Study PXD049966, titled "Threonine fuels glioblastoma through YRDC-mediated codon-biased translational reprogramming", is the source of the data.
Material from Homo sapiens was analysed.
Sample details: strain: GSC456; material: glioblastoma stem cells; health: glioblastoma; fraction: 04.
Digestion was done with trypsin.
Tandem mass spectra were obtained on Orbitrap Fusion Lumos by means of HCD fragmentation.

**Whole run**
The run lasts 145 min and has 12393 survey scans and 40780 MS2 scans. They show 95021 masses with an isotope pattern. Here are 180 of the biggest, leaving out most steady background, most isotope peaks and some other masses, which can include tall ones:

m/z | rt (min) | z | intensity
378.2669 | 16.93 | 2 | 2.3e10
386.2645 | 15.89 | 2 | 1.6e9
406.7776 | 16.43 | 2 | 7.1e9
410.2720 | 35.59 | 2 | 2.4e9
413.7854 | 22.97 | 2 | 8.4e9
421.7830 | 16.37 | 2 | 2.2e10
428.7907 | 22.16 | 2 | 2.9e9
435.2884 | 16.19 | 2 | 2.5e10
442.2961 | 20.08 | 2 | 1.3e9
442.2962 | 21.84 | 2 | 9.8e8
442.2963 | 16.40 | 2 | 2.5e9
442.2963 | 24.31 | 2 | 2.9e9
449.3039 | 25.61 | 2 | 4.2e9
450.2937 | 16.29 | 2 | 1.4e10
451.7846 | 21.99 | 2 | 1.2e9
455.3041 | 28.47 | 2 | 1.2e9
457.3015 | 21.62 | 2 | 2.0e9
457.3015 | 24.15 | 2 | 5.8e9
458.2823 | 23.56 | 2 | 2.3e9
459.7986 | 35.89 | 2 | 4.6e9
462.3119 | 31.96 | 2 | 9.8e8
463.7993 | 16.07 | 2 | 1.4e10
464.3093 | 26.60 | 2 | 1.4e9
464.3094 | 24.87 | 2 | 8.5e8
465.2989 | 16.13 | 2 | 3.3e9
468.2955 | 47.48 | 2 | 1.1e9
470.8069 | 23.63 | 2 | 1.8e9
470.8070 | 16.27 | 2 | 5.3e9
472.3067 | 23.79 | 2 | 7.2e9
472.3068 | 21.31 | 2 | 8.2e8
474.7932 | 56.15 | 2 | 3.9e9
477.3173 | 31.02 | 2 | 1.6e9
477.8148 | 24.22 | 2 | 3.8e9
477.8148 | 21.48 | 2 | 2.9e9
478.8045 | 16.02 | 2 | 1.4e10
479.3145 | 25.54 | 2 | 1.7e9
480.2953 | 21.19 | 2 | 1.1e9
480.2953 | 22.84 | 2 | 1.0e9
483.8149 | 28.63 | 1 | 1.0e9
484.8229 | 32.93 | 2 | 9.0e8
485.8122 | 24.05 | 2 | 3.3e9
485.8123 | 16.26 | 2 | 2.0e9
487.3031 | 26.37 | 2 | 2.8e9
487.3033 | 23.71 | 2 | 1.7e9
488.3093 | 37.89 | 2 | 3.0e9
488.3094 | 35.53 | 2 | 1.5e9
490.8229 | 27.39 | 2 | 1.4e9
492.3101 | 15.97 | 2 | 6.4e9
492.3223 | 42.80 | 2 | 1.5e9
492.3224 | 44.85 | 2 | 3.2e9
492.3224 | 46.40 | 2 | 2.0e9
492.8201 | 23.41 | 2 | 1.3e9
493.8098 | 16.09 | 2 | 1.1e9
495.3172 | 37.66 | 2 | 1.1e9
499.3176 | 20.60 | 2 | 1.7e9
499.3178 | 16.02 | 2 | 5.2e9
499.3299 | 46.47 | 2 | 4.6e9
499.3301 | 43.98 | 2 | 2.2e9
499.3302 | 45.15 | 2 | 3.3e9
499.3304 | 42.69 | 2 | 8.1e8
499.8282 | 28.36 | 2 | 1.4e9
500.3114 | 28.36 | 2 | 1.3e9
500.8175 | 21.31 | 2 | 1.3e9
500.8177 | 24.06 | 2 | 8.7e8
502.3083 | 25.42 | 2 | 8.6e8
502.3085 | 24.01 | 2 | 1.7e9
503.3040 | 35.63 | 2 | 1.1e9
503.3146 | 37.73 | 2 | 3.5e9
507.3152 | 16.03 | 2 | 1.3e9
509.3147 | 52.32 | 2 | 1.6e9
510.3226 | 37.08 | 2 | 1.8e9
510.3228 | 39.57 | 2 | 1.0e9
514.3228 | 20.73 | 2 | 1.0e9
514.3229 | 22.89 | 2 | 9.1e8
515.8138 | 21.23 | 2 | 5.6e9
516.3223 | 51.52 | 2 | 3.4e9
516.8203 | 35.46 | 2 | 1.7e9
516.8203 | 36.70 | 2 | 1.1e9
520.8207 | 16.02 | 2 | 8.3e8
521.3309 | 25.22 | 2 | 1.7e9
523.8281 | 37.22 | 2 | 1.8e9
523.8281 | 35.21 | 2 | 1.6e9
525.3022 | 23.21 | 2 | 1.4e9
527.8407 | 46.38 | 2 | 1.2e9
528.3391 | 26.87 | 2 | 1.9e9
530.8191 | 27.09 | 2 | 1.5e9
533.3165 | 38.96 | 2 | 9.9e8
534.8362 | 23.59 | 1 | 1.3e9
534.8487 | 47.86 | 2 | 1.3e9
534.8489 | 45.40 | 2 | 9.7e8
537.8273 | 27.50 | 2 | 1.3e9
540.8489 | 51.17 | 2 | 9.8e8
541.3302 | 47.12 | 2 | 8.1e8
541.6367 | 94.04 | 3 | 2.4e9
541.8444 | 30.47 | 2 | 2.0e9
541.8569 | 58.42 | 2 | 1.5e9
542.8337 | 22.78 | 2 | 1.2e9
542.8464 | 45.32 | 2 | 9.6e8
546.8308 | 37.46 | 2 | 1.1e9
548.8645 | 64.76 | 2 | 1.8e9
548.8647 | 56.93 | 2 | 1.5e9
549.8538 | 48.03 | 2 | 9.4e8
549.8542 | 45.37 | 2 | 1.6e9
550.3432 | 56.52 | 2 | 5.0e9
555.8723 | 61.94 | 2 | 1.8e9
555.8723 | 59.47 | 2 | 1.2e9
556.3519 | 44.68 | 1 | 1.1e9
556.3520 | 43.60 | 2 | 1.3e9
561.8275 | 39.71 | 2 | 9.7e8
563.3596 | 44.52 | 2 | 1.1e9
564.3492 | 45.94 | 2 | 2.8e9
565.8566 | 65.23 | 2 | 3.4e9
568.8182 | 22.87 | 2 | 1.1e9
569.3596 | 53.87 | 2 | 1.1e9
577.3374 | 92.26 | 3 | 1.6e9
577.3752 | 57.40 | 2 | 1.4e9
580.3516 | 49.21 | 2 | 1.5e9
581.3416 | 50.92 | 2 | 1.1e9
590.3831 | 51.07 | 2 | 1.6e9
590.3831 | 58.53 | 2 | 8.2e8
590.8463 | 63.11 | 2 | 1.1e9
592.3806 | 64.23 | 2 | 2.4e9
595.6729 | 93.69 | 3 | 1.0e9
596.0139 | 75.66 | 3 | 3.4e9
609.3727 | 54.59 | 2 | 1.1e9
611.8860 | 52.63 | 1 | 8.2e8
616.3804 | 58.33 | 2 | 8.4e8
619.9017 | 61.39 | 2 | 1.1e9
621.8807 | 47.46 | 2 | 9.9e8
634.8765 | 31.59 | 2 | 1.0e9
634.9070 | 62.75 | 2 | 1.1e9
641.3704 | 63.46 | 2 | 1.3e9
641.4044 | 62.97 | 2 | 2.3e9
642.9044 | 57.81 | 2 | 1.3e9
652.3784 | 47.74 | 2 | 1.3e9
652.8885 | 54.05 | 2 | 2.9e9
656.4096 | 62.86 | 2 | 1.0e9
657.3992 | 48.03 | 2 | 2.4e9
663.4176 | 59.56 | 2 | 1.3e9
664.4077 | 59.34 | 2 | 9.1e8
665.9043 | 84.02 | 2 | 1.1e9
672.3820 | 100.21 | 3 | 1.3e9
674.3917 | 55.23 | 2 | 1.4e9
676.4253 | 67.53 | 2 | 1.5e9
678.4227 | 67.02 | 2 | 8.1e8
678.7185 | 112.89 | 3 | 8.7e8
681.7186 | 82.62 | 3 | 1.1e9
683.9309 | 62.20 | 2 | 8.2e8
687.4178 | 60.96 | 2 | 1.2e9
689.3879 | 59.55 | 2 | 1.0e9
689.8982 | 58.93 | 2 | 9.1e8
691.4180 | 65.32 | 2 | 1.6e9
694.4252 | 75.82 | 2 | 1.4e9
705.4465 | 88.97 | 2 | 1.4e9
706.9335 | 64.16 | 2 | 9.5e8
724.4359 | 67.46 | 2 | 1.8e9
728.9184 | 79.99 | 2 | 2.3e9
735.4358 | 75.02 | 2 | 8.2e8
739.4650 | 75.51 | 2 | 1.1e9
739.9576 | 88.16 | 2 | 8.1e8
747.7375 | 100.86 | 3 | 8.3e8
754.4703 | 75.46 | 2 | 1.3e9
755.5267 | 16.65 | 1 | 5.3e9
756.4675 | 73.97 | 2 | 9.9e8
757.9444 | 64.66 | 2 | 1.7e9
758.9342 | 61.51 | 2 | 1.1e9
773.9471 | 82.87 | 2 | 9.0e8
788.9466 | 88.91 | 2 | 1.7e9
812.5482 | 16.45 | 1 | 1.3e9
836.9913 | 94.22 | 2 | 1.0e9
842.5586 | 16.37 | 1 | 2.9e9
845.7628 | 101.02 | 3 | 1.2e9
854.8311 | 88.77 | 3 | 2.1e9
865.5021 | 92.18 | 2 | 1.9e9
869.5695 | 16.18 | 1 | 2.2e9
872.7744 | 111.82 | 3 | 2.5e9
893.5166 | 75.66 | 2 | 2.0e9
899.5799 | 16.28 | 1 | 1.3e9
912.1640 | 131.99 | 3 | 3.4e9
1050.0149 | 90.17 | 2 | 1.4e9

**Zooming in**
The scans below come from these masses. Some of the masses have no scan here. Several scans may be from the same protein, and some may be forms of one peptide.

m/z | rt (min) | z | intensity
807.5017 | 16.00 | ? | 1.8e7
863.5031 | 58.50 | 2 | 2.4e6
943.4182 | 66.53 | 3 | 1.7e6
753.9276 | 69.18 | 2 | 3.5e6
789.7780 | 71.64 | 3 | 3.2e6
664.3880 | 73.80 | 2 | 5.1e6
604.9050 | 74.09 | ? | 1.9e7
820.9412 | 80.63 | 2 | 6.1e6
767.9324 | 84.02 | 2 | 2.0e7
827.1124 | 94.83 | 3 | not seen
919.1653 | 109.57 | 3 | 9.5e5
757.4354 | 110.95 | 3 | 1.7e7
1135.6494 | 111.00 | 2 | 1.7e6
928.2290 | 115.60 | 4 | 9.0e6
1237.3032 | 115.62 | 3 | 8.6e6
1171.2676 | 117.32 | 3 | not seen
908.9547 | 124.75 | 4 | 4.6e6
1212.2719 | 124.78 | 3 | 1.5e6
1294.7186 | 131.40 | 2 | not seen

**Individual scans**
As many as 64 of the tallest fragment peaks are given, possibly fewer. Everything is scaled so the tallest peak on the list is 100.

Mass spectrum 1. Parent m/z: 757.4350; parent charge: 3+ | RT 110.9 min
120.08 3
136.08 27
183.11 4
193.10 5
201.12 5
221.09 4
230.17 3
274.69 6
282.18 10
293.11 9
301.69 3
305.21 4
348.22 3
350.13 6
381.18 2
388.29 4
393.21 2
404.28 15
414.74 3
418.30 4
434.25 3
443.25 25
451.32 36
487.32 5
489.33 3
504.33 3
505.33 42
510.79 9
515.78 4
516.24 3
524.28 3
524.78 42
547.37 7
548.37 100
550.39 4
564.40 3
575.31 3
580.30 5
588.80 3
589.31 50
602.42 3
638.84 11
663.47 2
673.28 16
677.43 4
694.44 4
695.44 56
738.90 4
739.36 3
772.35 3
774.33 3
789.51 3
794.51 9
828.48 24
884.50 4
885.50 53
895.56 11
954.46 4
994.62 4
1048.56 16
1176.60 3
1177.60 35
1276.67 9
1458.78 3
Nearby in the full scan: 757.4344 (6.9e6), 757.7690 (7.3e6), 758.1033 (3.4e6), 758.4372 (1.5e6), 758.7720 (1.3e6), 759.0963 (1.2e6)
What it could be:
  (tmtpro)-VTPPEGYEVVTVFPK(tmtpro) (99%)
Protein: PDZ and LIM domain protein 1 (PDLIM1, O00151)
Annotated peaks: 120.08 Imm-F | 136.08 Imm-Y | 183.11 int(VT-H2O) | 193.10 int(GY-CO) | 201.12 int(VT) | 221.09 int(GY) | 274.69 y2++ | 293.11 int(YE) | 305.21 tag ion | 348.22 y3++ | 350.13 int(EGY) | 381.18 int(PPEG) | 404.28 b1 | 451.32 y1 | 487.32 b2-H2O | 505.33 b2 | 548.37 y2 | 673.28 int(PPEGYE) | 677.43 y3-H2O | 695.44 y3 | 794.51 y4 | 828.48 b5 | 885.50 b6 | 895.56 y5 | 994.62 y6 | 1048.56 b7 | 1177.60 b8 | 1276.67 b9 | 1458.78 b11-H2O

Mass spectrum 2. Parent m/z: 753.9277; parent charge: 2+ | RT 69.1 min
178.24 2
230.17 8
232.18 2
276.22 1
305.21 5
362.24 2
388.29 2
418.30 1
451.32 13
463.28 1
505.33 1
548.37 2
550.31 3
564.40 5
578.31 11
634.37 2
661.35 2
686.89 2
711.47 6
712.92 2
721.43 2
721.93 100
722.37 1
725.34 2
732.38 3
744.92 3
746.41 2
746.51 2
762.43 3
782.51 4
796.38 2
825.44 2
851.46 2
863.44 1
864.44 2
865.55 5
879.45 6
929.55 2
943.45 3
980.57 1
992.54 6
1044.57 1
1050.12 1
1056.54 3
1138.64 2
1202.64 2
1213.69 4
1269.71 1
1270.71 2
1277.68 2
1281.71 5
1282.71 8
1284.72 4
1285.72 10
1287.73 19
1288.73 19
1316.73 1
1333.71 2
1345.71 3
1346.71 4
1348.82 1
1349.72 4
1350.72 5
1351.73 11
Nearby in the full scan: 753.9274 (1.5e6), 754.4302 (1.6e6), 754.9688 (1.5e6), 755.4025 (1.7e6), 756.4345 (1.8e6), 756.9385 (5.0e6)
What it could be:
  (tmtpro)-GTDM(ox)AFLK(tmtpro) (99%)
Protein: rRNA N(6)-adenosine-methyltransferase METTL5 (METTL5, Q9NRN9)
Annotated peaks: 305.21 tag ion | 362.24 b1 | 451.32 y1 | 463.28 b2 | 550.31 a3 | 564.40 y2 | 578.31 b3 | 661.35 b4-CH4SO | 711.47 y3 | 721.93 precursor-CH4SO++ | 725.34 b4 | 732.38 b5-CH4SO | 744.92 precursor-H2O++ | 782.51 y4 | 796.38 b5 | 865.55 y5-CH4SO | 879.45 b6-CH4SO | 929.55 y5 | 943.45 b6 | 980.57 y6-CH4SO | 992.54 b7-CH4SO | 1044.57 y6 | 1056.54 b7

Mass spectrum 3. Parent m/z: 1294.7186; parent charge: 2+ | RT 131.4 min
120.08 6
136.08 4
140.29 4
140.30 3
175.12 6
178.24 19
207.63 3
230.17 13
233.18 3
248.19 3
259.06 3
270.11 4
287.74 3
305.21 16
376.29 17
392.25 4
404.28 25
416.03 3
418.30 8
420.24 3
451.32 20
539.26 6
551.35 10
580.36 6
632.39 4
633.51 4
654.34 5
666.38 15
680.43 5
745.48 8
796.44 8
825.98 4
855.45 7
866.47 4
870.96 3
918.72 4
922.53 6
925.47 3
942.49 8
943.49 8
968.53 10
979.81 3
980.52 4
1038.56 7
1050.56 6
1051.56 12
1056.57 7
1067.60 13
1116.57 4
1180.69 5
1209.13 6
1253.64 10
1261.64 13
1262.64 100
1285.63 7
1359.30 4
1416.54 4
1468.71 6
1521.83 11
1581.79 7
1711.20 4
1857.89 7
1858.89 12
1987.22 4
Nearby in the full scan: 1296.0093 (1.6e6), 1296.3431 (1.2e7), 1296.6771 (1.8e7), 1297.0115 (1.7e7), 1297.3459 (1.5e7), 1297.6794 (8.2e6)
What it could be:
  (tmtpro)-QSTSFLVLQEILESEEK(tmtpro) (98%)
Protein: PDZ and LIM domain protein 1 (PDLIM1, O00151)
Annotated peaks: 120.08 Imm-F | 305.21 tag ion | 451.32 y1 | 580.36 y2 | 796.44 y4 | 855.45 b5 | 925.47 y5 | 968.53 b6 | 1038.56 y6 | 1067.60 b7 | 1180.69 b8 | 1521.83 y10

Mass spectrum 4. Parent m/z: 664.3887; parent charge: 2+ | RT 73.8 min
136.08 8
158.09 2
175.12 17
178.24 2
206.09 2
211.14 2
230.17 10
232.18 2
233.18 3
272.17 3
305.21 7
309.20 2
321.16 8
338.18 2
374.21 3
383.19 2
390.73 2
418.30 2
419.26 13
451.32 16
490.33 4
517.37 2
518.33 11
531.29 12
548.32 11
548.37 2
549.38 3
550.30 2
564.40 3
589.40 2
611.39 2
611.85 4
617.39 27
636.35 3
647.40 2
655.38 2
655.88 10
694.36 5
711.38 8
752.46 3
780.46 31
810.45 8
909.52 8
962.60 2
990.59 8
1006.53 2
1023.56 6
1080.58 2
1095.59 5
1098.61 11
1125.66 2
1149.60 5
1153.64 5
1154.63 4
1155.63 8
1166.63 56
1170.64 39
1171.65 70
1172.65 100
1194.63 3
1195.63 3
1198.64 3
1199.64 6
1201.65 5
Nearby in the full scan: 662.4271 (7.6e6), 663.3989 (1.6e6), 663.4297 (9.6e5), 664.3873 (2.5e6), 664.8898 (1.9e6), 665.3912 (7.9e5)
What it could be:
  (tmtpro)-NVVYPLYR (99%)
Protein: Large ribosomal subunit protein uL23m (MRPL23, Q16540)
Annotated peaks: 136.08 Imm-Y | 158.09 y1-NH3 | 175.12 y1 | 305.21 tag ion | 321.16 y2-NH3 | 338.18 y2 | 374.21 int(YPL) | 419.26 b1 | 490.33 a2 | 518.33 b2 | 531.29 y4-NH3 | 548.32 y4 | 589.40 a3 | 617.39 b3 | 655.38 precursor-H2O++ | 655.88 precursor-NH3++ | 694.36 y5-NH3 | 711.38 y5 | 752.46 a4 | 780.46 b4 | 810.45 y6 | 909.52 y7 | 962.60 a6 | 990.59 b6

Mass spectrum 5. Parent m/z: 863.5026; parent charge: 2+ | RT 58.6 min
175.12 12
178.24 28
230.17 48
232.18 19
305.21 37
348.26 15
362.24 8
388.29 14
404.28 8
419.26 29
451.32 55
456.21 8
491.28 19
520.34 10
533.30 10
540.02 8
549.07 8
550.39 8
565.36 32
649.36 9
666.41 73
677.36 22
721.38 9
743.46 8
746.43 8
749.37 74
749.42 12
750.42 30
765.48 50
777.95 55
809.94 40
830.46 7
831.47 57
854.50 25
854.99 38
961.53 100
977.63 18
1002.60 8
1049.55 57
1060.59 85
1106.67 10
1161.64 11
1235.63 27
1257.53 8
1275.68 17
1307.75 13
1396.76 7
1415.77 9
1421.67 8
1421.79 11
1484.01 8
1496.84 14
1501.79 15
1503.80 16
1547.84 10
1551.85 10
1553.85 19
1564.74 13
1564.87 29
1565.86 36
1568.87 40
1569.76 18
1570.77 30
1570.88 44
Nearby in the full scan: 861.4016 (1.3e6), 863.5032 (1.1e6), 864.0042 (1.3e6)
What it could be:
  (tmtpro)-NGGSEIVVTNK(tmtpro) (99%)
Protein: Isoform 4 of E3 ubiquitin-protein ligase NEDD4 (NEDD4, P46934-4) (or a close relative)
Annotated peaks: 305.21 tag ion | 419.26 b1 | 451.32 y1 | 533.30 b3 | 565.36 y2 | 666.41 y3 | 721.38 a5 | 749.37 b5 | 765.48 y4 | 854.50 precursor-H2O++ | 854.99 precursor-NH3++ | 961.53 b7 | 977.63 y6 | 1060.59 b8 | 1106.67 y7 | 1161.64 b9 | 1275.68 b10 | 1307.75 y10

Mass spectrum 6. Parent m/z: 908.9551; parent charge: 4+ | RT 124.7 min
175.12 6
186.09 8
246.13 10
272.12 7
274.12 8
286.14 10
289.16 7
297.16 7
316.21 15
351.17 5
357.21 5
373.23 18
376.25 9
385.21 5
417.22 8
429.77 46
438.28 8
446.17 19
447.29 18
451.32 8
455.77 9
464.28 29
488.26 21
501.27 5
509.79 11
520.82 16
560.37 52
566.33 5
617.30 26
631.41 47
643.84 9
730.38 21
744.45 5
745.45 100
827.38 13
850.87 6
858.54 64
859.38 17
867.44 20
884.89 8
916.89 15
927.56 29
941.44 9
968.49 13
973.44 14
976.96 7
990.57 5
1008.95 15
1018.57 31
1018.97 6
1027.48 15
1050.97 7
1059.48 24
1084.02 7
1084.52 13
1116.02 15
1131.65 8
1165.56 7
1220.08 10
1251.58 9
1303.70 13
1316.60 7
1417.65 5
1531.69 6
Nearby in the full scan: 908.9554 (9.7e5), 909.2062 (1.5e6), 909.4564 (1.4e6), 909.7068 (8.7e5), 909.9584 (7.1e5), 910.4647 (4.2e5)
What it could be:
  (tmtpro)-AALANLC(cam)IGDVITAIDGENTSNM(ox)THLEAQNR (99%)
Protein: PDZ and LIM domain protein 1 (PDLIM1, O00151)
Annotated peaks: 175.12 y1 | 186.09 int(AN) | 246.13 int(LC(cam)-CO) | 272.12 int(GDV) | 274.12 int(LC(cam)) | 286.14 int(IGD) | 289.16 y2 | 376.25 b1 | 385.21 int(IGDV) | 417.22 y3 | 446.17 int(C(cam)IGD) | 447.29 b2 | 488.26 y4 | 560.37 b3 | 617.30 y5 | 631.41 b4 | 730.38 y6 | 745.45 b5 | 827.38 y15-CH4SO++ | 850.87 y15-NH3++ | 858.54 b6 | 859.38 y15++ | 867.44 y7 | 884.89 y16-CH4SO++ | 916.89 y16++ | 941.44 y17-CH4SO++ | 968.49 y8 | 973.44 y17++ | 976.96 y18-CH4SO++ | 990.57 a7 | 1008.95 y18++ | 1018.57 b7 | 1027.48 y19-CH4SO++ | 1050.97 y19-NH3++ | 1059.48 y19++ | 1084.02 y20-CH4SO++ | 1084.52 y20-CH4SO++ 13C | 1116.02 y20++ | 1131.65 b8 | 1165.56 y21++ | 1251.58 y23++ | 1303.70 b10 | 1316.60 y11 | 1417.65 y12 | 1531.69 y13

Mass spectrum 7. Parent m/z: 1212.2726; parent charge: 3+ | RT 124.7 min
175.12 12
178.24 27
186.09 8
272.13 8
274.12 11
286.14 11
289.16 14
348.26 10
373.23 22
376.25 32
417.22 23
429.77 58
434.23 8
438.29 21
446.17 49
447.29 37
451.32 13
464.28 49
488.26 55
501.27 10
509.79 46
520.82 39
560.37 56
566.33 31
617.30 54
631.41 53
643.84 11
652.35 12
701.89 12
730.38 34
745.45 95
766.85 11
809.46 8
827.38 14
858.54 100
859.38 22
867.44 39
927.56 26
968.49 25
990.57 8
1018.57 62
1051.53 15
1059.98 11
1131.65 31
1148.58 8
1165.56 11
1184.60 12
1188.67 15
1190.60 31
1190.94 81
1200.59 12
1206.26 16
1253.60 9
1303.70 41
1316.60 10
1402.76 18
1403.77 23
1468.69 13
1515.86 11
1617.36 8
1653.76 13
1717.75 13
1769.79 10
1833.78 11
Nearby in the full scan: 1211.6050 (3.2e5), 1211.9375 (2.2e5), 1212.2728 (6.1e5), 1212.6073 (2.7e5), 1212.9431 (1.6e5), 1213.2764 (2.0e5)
What it could be:
  (tmtpro)-AALANLC(cam)IGDVITAIDGENTSNM(ox)THLEAQNR selected as M+2 (99%)
Protein: PDZ and LIM domain protein 1 (PDLIM1, O00151)
Annotated peaks: 175.12 y1 | 186.09 int(AN) | 272.13 y2-NH3 | 274.12 int(LC(cam)) | 286.14 int(IGD) | 289.16 y2 | 348.26 a1 | 376.25 b1 | 417.22 y3 | 434.23 y7++ | 446.17 int(C(cam)IGD) | 447.29 b2 | 488.26 y4 | 560.37 b3 | 617.30 y5 | 631.41 b4 | 730.38 y6 | 745.45 b5 | 827.38 y15-CH4SO++ | 858.54 b6 | 859.38 y15++ | 867.44 y7 | 968.49 y8 | 990.57 a7 | 1018.57 b7 | 1051.53 y9-CH4SO | 1131.65 b8 | 1165.56 y21++ | 1188.67 b9 | 1303.70 b10 | 1316.60 y11 | 1402.76 b11 | 1403.77 b11 13C | 1515.86 b12 | 1653.76 y15-CH4SO | 1717.75 y15

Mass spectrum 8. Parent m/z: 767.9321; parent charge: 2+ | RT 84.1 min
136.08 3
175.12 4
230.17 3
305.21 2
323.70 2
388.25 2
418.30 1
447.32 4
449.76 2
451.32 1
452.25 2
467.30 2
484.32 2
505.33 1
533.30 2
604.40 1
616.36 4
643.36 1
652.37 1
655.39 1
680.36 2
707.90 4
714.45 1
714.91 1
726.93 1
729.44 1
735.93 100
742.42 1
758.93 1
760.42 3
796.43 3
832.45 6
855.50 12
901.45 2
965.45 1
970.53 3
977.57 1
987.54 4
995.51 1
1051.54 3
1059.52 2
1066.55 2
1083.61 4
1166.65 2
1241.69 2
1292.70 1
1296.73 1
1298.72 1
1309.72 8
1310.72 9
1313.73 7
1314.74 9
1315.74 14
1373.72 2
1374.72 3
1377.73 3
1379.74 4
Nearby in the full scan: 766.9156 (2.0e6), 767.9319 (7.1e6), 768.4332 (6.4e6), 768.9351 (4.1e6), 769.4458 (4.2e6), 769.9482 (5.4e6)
What it could be:
  (tmtpro)-M(ox)IDLSGNPVLR (90%)
Protein: CDP-diacylglycerol--inositol 3-phosphatidyltransferase (CDIPT, O14735)
Annotated peaks: 175.12 y1 | 305.21 tag ion | 452.25 b1 | 467.30 y4-NH3 | 484.32 y4 | 616.36 b3-CH4SO | 652.37 a3 | 655.39 y6 | 680.36 b3 | 729.44 b4-CH4SO | 735.93 precursor-CH4SO++ | 742.42 y7 | 758.93 precursor-H2O++ | 855.50 y8 | 970.53 y9 | 987.54 b7-CH4SO | 1051.54 b7 | 1083.61 y10

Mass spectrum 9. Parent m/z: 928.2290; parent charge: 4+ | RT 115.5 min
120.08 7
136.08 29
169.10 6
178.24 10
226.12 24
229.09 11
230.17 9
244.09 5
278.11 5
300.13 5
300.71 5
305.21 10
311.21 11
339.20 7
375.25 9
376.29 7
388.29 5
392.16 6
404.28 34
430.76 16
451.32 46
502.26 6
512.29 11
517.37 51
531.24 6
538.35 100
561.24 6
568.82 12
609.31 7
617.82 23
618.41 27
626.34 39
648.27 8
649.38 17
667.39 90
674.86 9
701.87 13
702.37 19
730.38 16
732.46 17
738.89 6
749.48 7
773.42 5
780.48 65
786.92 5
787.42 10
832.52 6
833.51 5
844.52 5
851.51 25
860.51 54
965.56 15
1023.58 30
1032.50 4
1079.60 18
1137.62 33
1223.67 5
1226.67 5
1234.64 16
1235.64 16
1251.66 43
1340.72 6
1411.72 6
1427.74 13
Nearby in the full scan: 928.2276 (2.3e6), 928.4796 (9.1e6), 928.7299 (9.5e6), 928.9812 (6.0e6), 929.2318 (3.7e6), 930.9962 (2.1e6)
What it could be:
  (tmtpro)-VITNQYNNPAGLYSSENISNFNNALESK(tmtpro) (99%)
Protein: PDZ and LIM domain protein 1 (PDLIM1, O00151)
Annotated peaks: 120.08 Imm-F | 136.08 Imm-Y | 169.10 int(PA) | 226.12 int(PAG) | 229.09 int(NN) | 244.09 int(EN) | 278.11 int(YN) | 300.13 int(NNA) | 305.21 tag ion | 339.20 int(PAGL) | 376.29 a1 | 392.16 int(YNN) | 404.28 b1 | 451.32 y1 | 502.26 int(PAGLY) | 517.37 b2 | 538.35 y2 | 618.41 b3 | 649.38 y3-H2O | 667.39 y3 | 732.46 b4 | 780.48 y4 | 832.52 a5 | 833.51 y5-H2O | 851.51 y5 | 860.51 b5 | 965.56 y6 | 1023.58 b6 | 1079.60 y7 | 1137.62 b7 | 1223.67 a8 | 1226.67 y8 | 1234.64 b8-NH3 | 1235.64 b8-NH3 13C | 1251.66 b8 | 1340.72 y9 | 1427.74 y10

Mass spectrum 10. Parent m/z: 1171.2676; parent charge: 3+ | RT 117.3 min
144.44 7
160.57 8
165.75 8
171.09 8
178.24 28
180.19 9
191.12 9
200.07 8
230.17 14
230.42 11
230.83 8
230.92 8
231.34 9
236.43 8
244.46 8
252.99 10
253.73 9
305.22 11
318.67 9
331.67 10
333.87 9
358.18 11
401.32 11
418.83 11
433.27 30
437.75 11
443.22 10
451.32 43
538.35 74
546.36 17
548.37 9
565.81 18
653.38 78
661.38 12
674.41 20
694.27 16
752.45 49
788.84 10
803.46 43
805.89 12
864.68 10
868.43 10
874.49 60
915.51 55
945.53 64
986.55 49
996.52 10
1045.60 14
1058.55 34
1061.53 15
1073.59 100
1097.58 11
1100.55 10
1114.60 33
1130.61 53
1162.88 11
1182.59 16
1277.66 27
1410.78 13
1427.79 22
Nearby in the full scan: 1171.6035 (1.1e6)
What it could be:
  (tmtpro)-QLQEAAQGPTVTM(ox)TTNELYQAYVDSK(tmtpro) selected as M+1 (85%)
  (tmtpro)-QLQEAAQGPTVTM(ox)TTN(deam)ELYQAYVDSK(tmtpro) (15%)
Either deamidation, or the instrument picked a heavier isotope.
Protein: EMILIN-2 (EMILIN2, Q9BXX0)
Annotated peaks for the first candidate: 305.22 tag ion | 433.27 b1 | 451.32 y1 | 538.35 y2 | 546.36 b2 | 653.38 y3 | 674.41 b3 | 752.45 y4 | 803.46 b4 | 874.49 b5 | 915.51 y5 | 945.53 b6 | 986.55 y6 | 1045.60 a7 | 1073.59 b7 | 1097.58 y7-NH3 | 1114.60 y7 | 1130.61 b8 | 1277.66 y8 | 1427.79 b11

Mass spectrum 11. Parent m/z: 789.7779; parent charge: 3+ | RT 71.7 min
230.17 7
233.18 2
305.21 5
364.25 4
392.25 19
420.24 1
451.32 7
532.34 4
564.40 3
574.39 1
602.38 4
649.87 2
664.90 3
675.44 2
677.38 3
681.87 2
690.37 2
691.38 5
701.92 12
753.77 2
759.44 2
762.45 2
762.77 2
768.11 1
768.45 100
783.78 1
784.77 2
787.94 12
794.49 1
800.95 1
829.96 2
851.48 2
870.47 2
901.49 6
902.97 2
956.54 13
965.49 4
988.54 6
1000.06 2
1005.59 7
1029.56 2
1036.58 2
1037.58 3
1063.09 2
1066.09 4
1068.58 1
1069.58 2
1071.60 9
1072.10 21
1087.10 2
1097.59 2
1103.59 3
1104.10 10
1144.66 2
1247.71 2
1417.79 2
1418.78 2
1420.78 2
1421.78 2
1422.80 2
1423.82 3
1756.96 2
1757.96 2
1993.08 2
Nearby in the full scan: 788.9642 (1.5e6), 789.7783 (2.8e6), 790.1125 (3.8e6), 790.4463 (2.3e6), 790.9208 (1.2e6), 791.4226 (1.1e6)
What it could be:
  (tmtpro)-SPLTM(ox)DQIRPNTELK(tmtpro) (99%)
Protein: Ubiquitin conjugation factor E4 A (UBE4A, Q14139)
Annotated peaks: 305.21 tag ion | 364.25 a1 | 392.25 b1 | 451.32 y1 | 564.40 y2 | 574.39 a3 | 602.38 b3 | 675.44 y3-H2O | 681.87 b9++ | 701.92 y9++ | 759.44 y10++ | 768.45 precursor-CH4SO+++ | 783.78 precursor-H2O+++ | 794.49 y4 | 901.49 b6-CH4SO | 956.54 y14-CH4SO++ | 965.49 b6 | 988.54 y14++ | 1005.59 y6 | 1144.66 y7-NH3

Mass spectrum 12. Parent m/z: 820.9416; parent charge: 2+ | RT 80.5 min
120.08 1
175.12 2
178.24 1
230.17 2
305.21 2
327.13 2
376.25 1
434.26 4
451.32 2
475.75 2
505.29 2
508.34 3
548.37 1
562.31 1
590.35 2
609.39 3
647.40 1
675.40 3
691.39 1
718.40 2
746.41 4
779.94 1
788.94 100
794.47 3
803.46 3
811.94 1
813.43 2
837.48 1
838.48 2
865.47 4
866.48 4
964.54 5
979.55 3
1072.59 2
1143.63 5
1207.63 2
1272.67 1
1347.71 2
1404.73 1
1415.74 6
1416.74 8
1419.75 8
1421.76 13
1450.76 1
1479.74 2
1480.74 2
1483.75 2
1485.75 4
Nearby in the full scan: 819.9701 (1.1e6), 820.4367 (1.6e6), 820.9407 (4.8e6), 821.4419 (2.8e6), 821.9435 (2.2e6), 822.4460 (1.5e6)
What it could be:
  (tmtpro)-EAGLQM(ox)FGQLAR (90%)
Protein: Ubiquitin conjugation factor E4 A (UBE4A, Q14139)
Annotated peaks: 120.08 Imm-F | 175.12 y1 | 305.21 tag ion | 434.26 b1 | 505.29 b2 | 562.31 b3 | 647.40 a4 | 675.40 b4 | 691.39 y6 | 788.94 precursor-CH4SO++ | 803.46 b5 | 811.94 precursor-H2O++ | 1072.59 y10-CH4SO | 1143.63 y11-CH4SO | 1207.63 y11

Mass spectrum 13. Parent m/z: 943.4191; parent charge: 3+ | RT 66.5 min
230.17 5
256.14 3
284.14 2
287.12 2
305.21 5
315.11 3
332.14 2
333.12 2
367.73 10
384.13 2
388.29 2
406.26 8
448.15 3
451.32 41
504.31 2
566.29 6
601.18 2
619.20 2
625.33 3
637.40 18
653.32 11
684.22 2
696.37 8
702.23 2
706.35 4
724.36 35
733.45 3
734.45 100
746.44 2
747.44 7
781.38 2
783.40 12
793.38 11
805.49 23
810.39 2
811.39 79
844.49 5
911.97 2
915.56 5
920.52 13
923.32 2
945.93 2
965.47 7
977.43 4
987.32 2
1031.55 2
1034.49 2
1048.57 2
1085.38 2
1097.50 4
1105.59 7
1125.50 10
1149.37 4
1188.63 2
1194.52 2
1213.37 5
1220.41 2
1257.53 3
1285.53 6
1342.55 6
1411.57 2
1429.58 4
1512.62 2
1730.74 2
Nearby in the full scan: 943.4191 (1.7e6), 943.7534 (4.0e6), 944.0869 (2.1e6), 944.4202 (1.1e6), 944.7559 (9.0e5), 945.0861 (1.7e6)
What it could be:
  (tmtpro)-TC(cam)SASPGC(cam)C(cam)GSM(ox)M(ox)GQDAPWK(tmtpro) (99%)
Protein: Inositol-tetrakisphosphate 1-kinase (ITPK1, Q13572)
Annotated peaks: 256.14 int(PW-CO) | 284.14 int(PW) | 305.21 tag ion | 315.11 int(PGC(cam)) | 333.12 int(M(ox)GQ) | 367.73 y3++ | 406.26 b1 | 448.15 int(M(ox)GQD) | 451.32 y1 | 566.29 b2 | 619.20 int(PGC(cam)C(cam)GS) | 625.33 a3 | 637.40 y2 | 653.32 b3 | 696.37 a4 | 706.35 b4-H2O | 724.36 b4 | 734.45 y3 | 783.40 a5 | 793.38 b5-H2O | 805.49 y4 | 811.39 b5 | 920.52 y5 | 965.47 b7 | 1031.55 y6-NH3 | 1048.57 y6 | 1097.50 a8 | 1105.59 y7 | 1125.50 b8 | 1188.63 y8-CH4SO | 1257.53 a9 | 1285.53 b9 | 1342.55 b10 | 1411.57 b11-H2O | 1429.58 b11 | 1512.62 b12-CH4SO

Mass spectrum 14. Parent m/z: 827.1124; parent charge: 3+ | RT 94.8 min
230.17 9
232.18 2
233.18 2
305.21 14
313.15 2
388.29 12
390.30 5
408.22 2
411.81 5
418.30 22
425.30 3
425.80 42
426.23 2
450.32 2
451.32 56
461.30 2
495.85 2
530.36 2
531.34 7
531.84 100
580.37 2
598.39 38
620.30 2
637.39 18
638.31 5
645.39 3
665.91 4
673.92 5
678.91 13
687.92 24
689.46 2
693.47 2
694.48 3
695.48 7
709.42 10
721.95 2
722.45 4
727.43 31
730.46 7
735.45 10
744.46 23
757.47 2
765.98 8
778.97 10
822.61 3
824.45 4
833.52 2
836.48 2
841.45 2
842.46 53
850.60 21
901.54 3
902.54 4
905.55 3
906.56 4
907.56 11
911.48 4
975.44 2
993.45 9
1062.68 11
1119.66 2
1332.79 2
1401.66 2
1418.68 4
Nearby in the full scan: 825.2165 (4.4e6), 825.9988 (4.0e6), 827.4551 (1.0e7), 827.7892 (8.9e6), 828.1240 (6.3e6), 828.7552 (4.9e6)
What it could be: unidentified

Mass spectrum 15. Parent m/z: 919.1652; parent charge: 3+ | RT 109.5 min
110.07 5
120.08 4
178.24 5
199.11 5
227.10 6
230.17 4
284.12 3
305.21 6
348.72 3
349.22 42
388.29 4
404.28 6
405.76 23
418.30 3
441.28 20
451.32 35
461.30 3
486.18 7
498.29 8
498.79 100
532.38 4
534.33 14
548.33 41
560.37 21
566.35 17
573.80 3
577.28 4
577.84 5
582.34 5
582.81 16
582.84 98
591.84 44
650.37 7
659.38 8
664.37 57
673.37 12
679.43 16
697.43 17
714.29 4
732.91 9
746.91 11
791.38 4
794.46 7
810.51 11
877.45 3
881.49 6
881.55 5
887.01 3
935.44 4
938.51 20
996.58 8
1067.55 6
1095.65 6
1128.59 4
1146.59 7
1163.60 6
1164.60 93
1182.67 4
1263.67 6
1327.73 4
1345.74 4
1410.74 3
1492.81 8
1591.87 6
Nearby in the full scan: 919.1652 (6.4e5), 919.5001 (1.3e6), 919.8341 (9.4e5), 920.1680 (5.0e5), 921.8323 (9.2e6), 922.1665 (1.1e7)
What it could be:
  (tmtpro)-VGVHIADVSYFVPEGSDLDK(tmtpro) (99%)
Protein: DIS3-like exonuclease 2 (DIS3L2, Q8IYB7)
Annotated peaks: 110.07 Imm-H | 120.08 Imm-F | 199.11 int(PE-CO) | 227.10 int(PE) | 284.12 int(PEG) | 305.21 tag ion | 349.22 b4++ | 404.28 b1 | 405.76 b5++ | 441.28 b6++ | 451.32 y1 | 461.30 b2 | 486.18 int(PEGSD) | 498.79 b7++ | 532.38 a3 | 548.33 b8++ | 560.37 b3 | 566.35 y2 | 573.80 y8-H2O++ | 582.81 y8++ | 582.84 b9-H2O++ | 591.84 b9++ | 664.37 b10-H2O++ | 673.37 b10++ | 679.43 y3 | 697.43 b4 | 746.91 b11++ | 794.46 y4 | 810.51 b5 | 881.49 y5 | 881.55 b6 | 938.51 y6 | 996.58 b7 | 1067.55 y7 | 1095.65 b8 | 1146.59 y8-H2O | 1164.60 y8 | 1182.67 b9 | 1263.67 y9 | 1327.73 b10-H2O | 1345.74 b10 | 1410.74 y10 | 1492.81 b11 | 1591.87 b12

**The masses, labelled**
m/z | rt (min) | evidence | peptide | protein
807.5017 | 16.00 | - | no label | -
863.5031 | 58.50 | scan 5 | (tmtpro)-NGGSEIVVTNK(tmtpro) | NEDD4 (or a close relative)
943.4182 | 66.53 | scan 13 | (tmtpro)-TC(cam)SASPGC(cam)C(cam)GSM(ox)M(ox)GQDAPWK(tmtpro) | ITPK1
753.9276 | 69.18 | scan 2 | (tmtpro)-GTDM(ox)AFLK(tmtpro) | METTL5
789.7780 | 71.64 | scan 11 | (tmtpro)-SPLTM(ox)DQIRPNTELK(tmtpro) | UBE4A
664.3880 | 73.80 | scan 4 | (tmtpro)-NVVYPLYR | MRPL23
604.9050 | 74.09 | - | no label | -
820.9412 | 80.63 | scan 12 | (tmtpro)-EAGLQM(ox)FGQLAR | UBE4A
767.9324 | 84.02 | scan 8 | (tmtpro)-M(ox)IDLSGNPVLR | CDIPT
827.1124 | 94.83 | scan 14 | no label | -
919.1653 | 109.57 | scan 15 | (tmtpro)-VGVHIADVSYFVPEGSDLDK(tmtpro) | DIS3L2
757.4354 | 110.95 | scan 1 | (tmtpro)-VTPPEGYEVVTVFPK(tmtpro) | PDLIM1
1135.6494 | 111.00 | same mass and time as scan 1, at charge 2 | (tmtpro)-VTPPEGYEVVTVFPK(tmtpro) | PDLIM1
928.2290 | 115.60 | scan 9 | (tmtpro)-VITNQYNNPAGLYSSENISNFNNALESK(tmtpro) | PDLIM1
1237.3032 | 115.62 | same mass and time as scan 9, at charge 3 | (tmtpro)-VITNQYNNPAGLYSSENISNFNNALESK(tmtpro) | PDLIM1
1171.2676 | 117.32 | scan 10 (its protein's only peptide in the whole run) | (tmtpro)-QLQEAAQGPTVTM(ox)TTNELYQAYVDSK(tmtpro) selected as M+1 | EMILIN2 (rests on one peptide)
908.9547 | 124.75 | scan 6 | (tmtpro)-AALANLC(cam)IGDVITAIDGENTSNM(ox)THLEAQNR | PDLIM1
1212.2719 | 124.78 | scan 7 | (tmtpro)-AALANLC(cam)IGDVITAIDGENTSNM(ox)THLEAQNR selected as M+2 | PDLIM1
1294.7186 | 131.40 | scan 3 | (tmtpro)-QSTSFLVLQEILESEEK(tmtpro) | PDLIM1

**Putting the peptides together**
- Scans 1, 3, 6, 7 and 9: 4 peptides of PDZ and LIM domain protein 1 (PDLIM1, O00151). These scans cover residues 39-69, 139-166, 212-228 and 315-329 of its 329 residues.
- Scans 11 and 12: 2 peptides of Ubiquitin conjugation factor E4 A (UBE4A, Q14139). These scans cover residues 833-844 and 1034-1048 of its 1066 residues.